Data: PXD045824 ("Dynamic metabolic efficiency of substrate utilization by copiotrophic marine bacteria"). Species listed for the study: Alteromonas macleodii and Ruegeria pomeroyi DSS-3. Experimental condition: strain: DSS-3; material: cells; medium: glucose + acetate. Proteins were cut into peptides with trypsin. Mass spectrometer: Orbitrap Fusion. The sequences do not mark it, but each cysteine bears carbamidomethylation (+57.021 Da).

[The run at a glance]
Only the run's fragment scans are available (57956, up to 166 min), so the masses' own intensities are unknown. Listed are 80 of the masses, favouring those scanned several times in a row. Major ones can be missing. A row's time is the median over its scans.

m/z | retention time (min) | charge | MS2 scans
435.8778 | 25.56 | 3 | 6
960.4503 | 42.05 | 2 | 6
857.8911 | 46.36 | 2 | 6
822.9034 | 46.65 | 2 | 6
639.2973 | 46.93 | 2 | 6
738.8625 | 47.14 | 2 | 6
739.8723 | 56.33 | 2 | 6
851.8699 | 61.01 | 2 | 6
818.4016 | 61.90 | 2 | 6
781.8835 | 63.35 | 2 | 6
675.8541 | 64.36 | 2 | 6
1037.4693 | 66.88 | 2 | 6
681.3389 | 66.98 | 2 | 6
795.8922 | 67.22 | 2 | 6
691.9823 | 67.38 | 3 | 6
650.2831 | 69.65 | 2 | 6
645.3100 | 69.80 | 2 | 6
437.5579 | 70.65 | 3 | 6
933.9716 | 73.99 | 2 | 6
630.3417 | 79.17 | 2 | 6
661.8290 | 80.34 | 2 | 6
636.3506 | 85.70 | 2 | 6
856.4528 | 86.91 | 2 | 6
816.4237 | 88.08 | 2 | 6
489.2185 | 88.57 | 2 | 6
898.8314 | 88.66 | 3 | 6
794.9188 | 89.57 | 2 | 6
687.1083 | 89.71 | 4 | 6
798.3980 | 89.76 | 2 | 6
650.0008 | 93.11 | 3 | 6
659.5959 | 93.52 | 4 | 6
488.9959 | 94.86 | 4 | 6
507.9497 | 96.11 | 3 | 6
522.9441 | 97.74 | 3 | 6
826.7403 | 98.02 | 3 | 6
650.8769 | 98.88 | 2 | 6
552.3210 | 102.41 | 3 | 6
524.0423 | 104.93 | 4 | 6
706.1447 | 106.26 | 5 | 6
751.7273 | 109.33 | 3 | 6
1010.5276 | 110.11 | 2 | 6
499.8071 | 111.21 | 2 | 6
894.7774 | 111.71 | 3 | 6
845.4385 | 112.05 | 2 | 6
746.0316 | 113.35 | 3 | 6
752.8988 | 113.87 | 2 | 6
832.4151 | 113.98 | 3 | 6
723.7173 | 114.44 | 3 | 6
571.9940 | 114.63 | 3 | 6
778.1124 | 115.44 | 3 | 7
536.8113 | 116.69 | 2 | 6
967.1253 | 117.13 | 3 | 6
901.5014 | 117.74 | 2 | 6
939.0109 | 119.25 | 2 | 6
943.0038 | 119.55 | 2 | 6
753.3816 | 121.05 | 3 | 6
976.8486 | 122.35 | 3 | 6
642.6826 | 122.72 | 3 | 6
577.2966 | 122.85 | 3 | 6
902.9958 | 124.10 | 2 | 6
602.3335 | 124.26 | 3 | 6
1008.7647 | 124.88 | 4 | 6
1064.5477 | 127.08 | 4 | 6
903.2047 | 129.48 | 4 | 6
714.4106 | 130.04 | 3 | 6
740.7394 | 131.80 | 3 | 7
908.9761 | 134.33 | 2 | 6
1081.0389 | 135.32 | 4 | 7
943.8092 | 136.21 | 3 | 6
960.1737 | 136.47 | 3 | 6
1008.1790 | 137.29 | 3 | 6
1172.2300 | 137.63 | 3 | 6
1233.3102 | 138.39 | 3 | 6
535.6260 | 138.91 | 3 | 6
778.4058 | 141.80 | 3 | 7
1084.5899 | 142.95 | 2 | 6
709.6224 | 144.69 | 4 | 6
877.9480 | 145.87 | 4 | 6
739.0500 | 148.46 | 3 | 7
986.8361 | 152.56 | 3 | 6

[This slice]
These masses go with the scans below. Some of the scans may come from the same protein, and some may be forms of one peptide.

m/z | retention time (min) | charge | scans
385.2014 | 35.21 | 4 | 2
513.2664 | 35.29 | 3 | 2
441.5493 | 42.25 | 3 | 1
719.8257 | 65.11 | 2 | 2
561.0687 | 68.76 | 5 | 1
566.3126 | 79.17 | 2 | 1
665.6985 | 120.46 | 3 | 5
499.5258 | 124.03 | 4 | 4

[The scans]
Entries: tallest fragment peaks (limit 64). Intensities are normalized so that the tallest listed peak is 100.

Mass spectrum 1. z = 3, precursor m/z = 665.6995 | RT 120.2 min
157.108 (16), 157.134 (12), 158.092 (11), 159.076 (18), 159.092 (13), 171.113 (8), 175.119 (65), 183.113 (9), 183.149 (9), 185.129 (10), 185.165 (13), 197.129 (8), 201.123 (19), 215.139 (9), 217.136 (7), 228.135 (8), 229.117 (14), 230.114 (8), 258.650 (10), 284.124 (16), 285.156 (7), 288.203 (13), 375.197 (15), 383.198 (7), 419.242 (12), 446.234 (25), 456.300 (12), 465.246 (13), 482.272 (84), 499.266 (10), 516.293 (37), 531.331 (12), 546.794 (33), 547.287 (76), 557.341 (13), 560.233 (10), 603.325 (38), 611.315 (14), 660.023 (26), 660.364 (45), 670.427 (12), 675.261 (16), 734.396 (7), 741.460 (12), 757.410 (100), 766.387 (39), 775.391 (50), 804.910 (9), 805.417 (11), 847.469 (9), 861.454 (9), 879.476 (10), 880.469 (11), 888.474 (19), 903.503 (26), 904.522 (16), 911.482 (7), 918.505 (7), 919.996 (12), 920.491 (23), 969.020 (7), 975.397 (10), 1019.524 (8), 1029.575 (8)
Best match: RPIDPERIDQMISGIVR (0.90)
Protein: Transcriptional repressor NrdR (nrdR, Q5LSL4)
Peak identities:
757.410  y13++
482.272  b4+
175.119  y1+
546.794  b9++
903.503  y8+
660.023  precursor-NH3+++
920.491  y16++ M+1
157.108  y1-H2O+
611.315  int. PERID
465.246  b4-NH3+
919.996  y16++
531.331  y5+
805.417  b14++ M+1
158.092  y1-NH3+
804.910  b14++
861.454  b15++
911.482  y16-NH3++
Probable co-eluting peptide: TGAPGEFEDAMLDITAAER/3 at m/z 665.31, with b2+ 159.076, b3+ 230.114, y3+ 375.197, y4+ 446.234, y5+ 547.287, y6+ 660.364, y7+ 775.391, y8+ 888.474, y9+ 1019.524

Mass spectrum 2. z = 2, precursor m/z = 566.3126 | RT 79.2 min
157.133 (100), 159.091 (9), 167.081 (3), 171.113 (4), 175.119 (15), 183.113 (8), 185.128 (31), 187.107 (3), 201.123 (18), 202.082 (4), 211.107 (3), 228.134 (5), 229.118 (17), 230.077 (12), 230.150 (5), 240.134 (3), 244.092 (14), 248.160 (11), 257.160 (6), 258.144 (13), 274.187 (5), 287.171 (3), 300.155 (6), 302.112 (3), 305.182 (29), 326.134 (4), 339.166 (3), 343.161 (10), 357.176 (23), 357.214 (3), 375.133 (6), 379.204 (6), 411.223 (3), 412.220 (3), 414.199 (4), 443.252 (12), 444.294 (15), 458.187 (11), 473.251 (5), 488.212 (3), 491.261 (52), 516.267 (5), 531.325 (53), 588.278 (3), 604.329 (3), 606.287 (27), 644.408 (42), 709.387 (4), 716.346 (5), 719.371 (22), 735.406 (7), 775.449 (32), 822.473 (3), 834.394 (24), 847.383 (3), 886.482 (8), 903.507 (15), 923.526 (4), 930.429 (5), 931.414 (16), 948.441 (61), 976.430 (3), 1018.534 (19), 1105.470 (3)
Against scan 1, the neutral mass is about 863.47 Da lighter. Shared peaks include scan 1's y1+, y5+ and y8+.
Best match: IDQMISGIVR (0.99)
Protein: Transcriptional repressor NrdR (nrdR, Q5LSL4)
Peak identities:
531.325  y5+
644.408  y6+
775.449  y7+
357.176  b3+
1018.534  y9+
201.123  a2+
229.118  b2+
175.119  y1+
444.294  y4+
903.507  y8+
258.144  int. ISG
443.252  y8-H2O++
886.482  y8-NH3+
257.160  y2-NH3+
375.133  int. DQM
274.187  y2+
211.107  b2-H2O+
339.166  b3-H2O+
488.212  b4+
357.214  int. SGIV
240.134  int. ISG-H2O
Probable co-eluting peptide: ALNDLDWGTK/2 at m/z 566.78, with b2+ 185.128, y2+ 248.160, y3+ 305.182, b4+ 414.199, y4+ 491.261, y5+ 606.287, y6+ 719.371, y7+ 834.394, y8+ 948.441

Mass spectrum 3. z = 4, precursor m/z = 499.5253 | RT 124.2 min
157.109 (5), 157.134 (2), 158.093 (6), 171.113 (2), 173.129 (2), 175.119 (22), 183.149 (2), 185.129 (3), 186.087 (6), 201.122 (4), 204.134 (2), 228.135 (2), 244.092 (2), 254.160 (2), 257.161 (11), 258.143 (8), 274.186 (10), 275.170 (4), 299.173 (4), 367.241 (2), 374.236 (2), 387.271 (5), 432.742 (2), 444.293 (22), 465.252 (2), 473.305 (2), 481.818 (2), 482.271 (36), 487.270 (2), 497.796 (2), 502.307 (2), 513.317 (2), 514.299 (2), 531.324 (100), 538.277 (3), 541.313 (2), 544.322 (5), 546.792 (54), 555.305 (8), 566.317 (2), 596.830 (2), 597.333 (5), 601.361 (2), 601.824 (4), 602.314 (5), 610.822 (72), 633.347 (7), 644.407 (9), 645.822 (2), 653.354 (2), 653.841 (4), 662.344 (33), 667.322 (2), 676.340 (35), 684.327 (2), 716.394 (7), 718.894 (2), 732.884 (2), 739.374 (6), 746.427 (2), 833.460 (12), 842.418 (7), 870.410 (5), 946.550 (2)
Same neutral mass as scan 1, at another charge, but 4 min later. Recurring here: scan 1's b4+, b9++, y1+ and y5+.
Best match: RPIDPERIDQMISGIVR (0.99)
Protein: Transcriptional repressor NrdR (nrdR, Q5LSL4)
Peak identities:
531.324  y5+
610.822  b10++
546.792  b9++
482.271  b4+
676.340  b11++
444.293  y4+
175.119  y1+
257.161  y2-NH3+
274.186  y2+
644.407  y6+
258.143  int. ISG
739.374  int. PERIDQ
158.093  y1-NH3+
602.314  b10-NH3++
387.271  y3+
157.109  y1-H2O+
201.122  int. IS
538.277  b9-NH3++
432.742  b7++
513.317  y5-H2O+
244.092  int. DQ
566.317  y10++
367.241  b3+
171.113  int. GI
514.299  y5-NH3+
254.160  b2+
173.129  int. IS-CO
732.884  b12++

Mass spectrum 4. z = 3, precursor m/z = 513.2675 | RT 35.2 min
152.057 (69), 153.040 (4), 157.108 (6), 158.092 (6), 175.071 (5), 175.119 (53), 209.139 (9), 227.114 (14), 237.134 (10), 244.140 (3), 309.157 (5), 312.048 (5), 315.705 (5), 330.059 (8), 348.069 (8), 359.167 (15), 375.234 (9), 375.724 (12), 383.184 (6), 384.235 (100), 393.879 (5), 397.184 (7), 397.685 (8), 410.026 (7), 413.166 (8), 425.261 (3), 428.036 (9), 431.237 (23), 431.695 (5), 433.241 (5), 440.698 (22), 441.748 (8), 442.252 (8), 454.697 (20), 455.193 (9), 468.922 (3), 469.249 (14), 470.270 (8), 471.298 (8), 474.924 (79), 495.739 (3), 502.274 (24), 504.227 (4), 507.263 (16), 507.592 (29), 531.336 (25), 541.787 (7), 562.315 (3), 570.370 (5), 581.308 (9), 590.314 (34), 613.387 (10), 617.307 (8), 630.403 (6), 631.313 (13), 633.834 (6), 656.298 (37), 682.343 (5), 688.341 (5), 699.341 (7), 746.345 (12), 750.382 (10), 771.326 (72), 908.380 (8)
Best match: DSRPAEDHVSIRR (0.99)
Protein: Transcriptional repressor NrdR (nrdR, Q5LSL4)
Peak identities:
384.235  y6++
474.924  y12+++
771.326  b7+
175.119  y1+
656.298  b6+
590.314  y10++
507.592  precursor-NH3+++
531.336  y4+
454.697  b8++
507.263  precursor-H2O+++
359.167  b3+
375.724  y6-NH3++
237.134  int. HV
581.308  y10-H2O++
209.139  int. HV-CO
413.166  int. PAED
442.252  y7++ M+1
441.748  y7++
908.380  b8+
541.787  y9++
157.108  y1-H2O+
630.403  y5+
158.092  y1-NH3+
315.705  y5++
682.343  b12++
175.071  a2+
393.879  y10+++
504.227  b9++
244.140  int. SR

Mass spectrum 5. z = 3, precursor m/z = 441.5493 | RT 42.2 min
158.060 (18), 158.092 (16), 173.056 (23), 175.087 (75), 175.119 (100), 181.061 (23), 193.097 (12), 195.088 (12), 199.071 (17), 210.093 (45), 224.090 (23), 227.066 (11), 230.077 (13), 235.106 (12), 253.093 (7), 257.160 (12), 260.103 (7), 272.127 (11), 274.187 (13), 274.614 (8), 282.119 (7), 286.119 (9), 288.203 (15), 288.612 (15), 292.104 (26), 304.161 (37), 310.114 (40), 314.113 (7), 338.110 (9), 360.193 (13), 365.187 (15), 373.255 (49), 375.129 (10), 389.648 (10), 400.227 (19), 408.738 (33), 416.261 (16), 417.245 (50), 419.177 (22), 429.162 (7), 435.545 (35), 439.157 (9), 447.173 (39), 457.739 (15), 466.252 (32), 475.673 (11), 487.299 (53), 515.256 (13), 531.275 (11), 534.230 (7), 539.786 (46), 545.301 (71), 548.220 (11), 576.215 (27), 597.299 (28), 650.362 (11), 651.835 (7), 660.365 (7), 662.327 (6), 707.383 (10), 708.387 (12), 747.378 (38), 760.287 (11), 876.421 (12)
Best match: EDFDRDKLER (0.99)
Protein: Transcriptional repressor NrdR (nrdR, Q5LSL4)
Peak identities:
175.119  y1+
417.245  y3+
539.786  y8++
304.161  y2+
435.545  precursor-H2O+++
408.738  y6++
466.252  y7++
597.299  y9++
400.227  y6-NH3++
158.092  y1-NH3+
457.739  y7-NH3++
515.256  int. DRDK
360.193  y8+++
760.287  b6-H2O+
227.066  b2-H2O+
531.275  y8-NH3++
534.230  int. DFDR
660.365  y5+
Probable co-eluting peptide: DGGYAQIR/2 at m/z 440.22, with b2+ 173.056, b3+ 230.077, y2+ 288.203, y3+ 416.261, y4+ 487.299, y5+ 650.362, y6+ 707.383

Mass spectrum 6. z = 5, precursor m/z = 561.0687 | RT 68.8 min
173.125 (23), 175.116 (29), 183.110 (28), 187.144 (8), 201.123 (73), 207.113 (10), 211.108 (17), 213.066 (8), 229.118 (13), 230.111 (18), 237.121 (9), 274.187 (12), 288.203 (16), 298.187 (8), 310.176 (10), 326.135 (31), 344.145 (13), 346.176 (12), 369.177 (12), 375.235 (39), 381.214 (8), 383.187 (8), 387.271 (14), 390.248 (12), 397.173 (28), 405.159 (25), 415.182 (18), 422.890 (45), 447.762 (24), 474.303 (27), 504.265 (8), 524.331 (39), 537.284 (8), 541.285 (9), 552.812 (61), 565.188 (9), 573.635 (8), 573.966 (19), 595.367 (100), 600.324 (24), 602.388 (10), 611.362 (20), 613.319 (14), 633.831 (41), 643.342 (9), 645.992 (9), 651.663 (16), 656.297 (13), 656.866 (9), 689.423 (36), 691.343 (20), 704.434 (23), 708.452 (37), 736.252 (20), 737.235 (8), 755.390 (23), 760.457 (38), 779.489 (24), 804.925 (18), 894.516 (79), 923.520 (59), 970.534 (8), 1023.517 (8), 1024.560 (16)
Best match: CPFCGNIDTQVKDSRPAEDHVSIR (0.99)
Protein: Transcriptional repressor NrdR (nrdR, Q5LSL4)
Peak identities:
422.890  y11+++
633.831  y11++
375.235  y3+
175.116  y1+
474.303  y4+
405.159  b3+
755.390  y13++
611.362  y5+
736.252  b6+
691.343  y12++
804.925  y14++
651.663  y17+++
288.203  y2+
613.319  y16+++
565.188  b4+
1023.517  y9+
Probable co-eluting peptide: KKADAEECLTQEHPLLAYK/4 at m/z 561.79, with y2+ 310.176, y3+ 381.214, b6+ 643.342, y6+ 704.434, y8+ 970.534

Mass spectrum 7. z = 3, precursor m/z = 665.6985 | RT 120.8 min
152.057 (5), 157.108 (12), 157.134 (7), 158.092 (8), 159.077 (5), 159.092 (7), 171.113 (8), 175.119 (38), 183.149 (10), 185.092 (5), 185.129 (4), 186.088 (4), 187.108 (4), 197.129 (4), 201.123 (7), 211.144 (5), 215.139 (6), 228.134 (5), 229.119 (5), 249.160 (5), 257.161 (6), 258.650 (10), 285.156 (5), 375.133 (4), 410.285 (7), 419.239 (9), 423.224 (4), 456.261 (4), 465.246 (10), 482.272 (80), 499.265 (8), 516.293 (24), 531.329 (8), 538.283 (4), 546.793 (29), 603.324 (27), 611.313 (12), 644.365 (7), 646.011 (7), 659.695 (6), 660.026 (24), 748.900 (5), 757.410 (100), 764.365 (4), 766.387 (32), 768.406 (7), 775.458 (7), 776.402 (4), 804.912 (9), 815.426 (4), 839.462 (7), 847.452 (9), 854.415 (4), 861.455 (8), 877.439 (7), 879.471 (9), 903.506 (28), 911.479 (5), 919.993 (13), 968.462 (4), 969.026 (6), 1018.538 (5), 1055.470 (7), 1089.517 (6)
The same neutral mass as scan 3, in a different charge state, but 3 min earlier. Recurring here: scan 3's b4+, b9++, y1+ and y5+.
Best match: RPIDPERIDQMISGIVR (0.99)
Protein: Transcriptional repressor NrdR (nrdR, Q5LSL4)
Peak identities:
757.410  y13++
482.272  b4+
175.119  y1+
546.793  b9++
903.506  y8+
660.026  precursor-NH3+++
919.993  y16++
611.313  int. PERID
157.108  y1-H2O+
465.246  b4-NH3+
183.149  int. PI-CO
804.912  b14++
531.329  y5+
861.455  b15++
158.092  y1-NH3+
644.365  y11++
201.123  int. IS
659.695  precursor-H2O+++
257.161  y2-NH3+
1018.538  y9+
748.900  y13-NH3++
229.119  int. ID
211.144  int. PI
911.479  y16-NH3++
538.283  b9-NH3++
776.402  b13++
423.224  int. PIDP
375.133  int. DQM
Probable co-eluting peptide: GLNAQWTDGGLLYSPPFR/3 at m/z 664.67, with b2+ 171.113, b3+ 285.156, y3+ 419.239, y4+ 516.293, y5+ 603.324, y6+ 766.387, y7+ 879.471

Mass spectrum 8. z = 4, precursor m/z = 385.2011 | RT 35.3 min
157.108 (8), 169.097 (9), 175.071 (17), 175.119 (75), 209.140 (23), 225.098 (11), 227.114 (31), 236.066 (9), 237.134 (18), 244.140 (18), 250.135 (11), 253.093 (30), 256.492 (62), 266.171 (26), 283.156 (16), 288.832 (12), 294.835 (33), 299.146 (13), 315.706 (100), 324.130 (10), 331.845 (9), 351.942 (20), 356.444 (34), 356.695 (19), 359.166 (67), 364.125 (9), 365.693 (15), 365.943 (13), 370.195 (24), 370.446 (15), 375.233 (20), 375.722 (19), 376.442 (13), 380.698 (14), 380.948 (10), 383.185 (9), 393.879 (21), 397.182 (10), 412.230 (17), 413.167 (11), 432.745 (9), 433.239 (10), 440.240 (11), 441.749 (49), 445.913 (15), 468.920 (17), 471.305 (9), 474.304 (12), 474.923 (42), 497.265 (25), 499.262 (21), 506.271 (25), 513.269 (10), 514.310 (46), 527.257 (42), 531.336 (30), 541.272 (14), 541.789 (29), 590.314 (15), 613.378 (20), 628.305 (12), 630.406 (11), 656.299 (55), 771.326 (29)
Same neutral mass as scan 4, in a different charge state and at about the same time. Recurring here: scan 4's y4+, y5+, y5++, y7++, y9++, y10++, y10+++ and y12+++.
Best match: DSRPAEDHVSIRR (0.99)
Protein: Transcriptional repressor NrdR (nrdR, Q5LSL4)
Peak identities:
315.706  y5++
175.119  y1+
359.166  b3+
256.492  y6+++
656.299  b6+
441.749  y7++
514.310  y4-NH3+
527.257  b5+
474.923  y12+++
356.444  y12++++
294.835  y7+++
531.336  y4+
253.093  int. DH
771.326  b7+
541.789  y9++
266.171  y4++
506.271  y8++
497.265  y8-H2O++
209.140  int. HV-CO
499.262  a5+
393.879  y10+++
613.378  y5-NH3+
375.233  y6-H2O++
356.695  y12++++ M+1
375.722  y6-NH3++
244.140  int. SR
237.134  int. HV
175.071  a2+
412.230  int. SRPA
590.314  y10++
445.913  y11+++
380.698  precursor-H2O++++
628.305  a6+
630.406  y5+
225.098  int. DH-CO
413.167  int. PAED
380.948  precursor-NH3++++
433.239  y7-NH3++
513.269  precursor+++
169.097  int. PA
432.745  y7-H2O++
157.108  y1-H2O+

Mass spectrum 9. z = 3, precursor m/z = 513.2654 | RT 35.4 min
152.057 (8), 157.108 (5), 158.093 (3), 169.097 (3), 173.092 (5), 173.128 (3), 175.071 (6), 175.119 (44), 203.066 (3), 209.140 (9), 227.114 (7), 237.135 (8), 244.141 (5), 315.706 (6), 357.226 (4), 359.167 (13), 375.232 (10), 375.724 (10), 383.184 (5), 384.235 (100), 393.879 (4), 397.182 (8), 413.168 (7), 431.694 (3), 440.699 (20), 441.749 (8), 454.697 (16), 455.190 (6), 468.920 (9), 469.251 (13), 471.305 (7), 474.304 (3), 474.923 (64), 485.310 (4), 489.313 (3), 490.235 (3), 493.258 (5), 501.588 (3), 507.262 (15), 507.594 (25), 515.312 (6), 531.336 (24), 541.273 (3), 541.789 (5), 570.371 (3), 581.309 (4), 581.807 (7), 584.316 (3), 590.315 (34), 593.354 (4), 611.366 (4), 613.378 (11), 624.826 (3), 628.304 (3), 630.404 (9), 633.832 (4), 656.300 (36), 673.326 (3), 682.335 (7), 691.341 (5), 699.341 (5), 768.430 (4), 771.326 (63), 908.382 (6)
Same neutral mass as scan 8, in a different charge state and at about the same time. Shared peaks include that scan's y4+, y5+, y5++, y7++, y9++, y10++, y10+++ and y12+++.
Best match: DSRPAEDHVSIRR (0.99)
Protein: Transcriptional repressor NrdR (nrdR, Q5LSL4)
Peak identities:
384.235  y6++
474.923  y12+++
771.326  b7+
175.119  y1+
656.300  b6+
590.315  y10++
507.594  precursor-NH3+++
531.336  y4+
454.697  b8++
507.262  precursor-H2O+++
359.167  b3+
613.378  y5-NH3+
375.724  y6-NH3++
375.232  y6-H2O++
209.140  int. HV-CO
630.404  y5+
441.749  y7++
237.135  int. HV
413.168  int. PAED
581.807  y10-NH3++
682.335  b12++
175.071  a2+
315.706  y5++
908.382  b8+
157.108  y1-H2O+
244.141  int. SR
541.789  y9++
581.309  y10-H2O++
393.879  y10+++
357.226  int. SIR
203.066  b2+
158.093  y1-NH3+
628.304  a6+
169.097  int. PA

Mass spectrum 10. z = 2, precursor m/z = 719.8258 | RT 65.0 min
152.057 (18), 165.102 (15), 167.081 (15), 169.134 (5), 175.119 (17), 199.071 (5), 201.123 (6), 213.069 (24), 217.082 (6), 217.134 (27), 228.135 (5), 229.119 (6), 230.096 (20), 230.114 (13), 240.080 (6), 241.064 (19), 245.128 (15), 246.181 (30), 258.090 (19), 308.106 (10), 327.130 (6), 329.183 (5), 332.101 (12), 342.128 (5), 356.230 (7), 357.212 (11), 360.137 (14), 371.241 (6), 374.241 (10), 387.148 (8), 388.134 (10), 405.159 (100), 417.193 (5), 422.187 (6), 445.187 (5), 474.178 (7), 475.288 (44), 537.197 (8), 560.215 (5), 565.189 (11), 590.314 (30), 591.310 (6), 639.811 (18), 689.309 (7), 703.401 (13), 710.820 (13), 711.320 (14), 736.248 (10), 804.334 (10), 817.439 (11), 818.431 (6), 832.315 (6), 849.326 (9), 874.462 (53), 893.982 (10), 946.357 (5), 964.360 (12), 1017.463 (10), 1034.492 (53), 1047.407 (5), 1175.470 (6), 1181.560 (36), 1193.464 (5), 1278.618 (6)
Relative to scan 6, the neutral mass is about 1362.67 Da lighter. Recurring here: scan 6's b3+, b4+ and b6+.
Best match: CPFCGNIDTQVK (0.99)
Protein: Transcriptional repressor NrdR (nrdR, Q5LSL4)
Peak identities:
405.159  b3+
874.462  y8+
1034.492  y9+
475.288  y4+
1181.560  y10+
246.181  y2+
590.314  y5+
217.134  int. PF-CO
230.096  a2+
258.090  b2+
639.811  y11++
245.128  int. PF
711.320  precursor-NH3++
230.114  int. TQ
703.401  y6+
710.820  precursor-H2O++
964.360  b8+
332.101  int. CGN
565.189  b4+
357.212  y3-NH3+
817.439  y7+
1017.463  y9-NH3+
736.248  b6+
308.106  int. FC
374.241  y3+
387.148  b3-H2O+
537.197  a4+
689.309  int. PFCGNI
356.230  y3-H2O+
1278.618  y11+
832.315  b7-NH3+
229.119  int. ID
201.123  int. ID-CO
240.080  b2-H2O+
1175.470  b10-H2O+
217.082  int. DT
1193.464  b10+
329.183  int. TQV
445.187  int. CGNI
228.135  int. NI
199.071  int. DT-H2O
1047.407  b9-H2O+
946.357  b8-H2O+

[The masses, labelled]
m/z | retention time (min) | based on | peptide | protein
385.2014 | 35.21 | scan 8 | DSRPAEDHVSIRR | nrdR
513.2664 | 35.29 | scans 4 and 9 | DSRPAEDHVSIRR | nrdR
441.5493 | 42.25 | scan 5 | EDFDRDKLER | nrdR
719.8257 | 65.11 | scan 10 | CPFCGNIDTQVK | nrdR
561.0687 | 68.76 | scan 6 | CPFCGNIDTQVKDSRPAEDHVSIR | nrdR
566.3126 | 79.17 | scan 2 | IDQMISGIVR | nrdR
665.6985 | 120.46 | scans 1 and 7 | RPIDPERIDQMISGIVR | nrdR
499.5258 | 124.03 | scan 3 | RPIDPERIDQMISGIVR | nrdR

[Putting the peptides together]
- Scans 1, 2, 3, 4, 5, 6, 7, 8, 9 and 10: 6 peptides of Transcriptional repressor NrdR (nrdR, Q5LSL4). These scans cover residues 3-27, 59-68 and 77-93 of its 156 residues.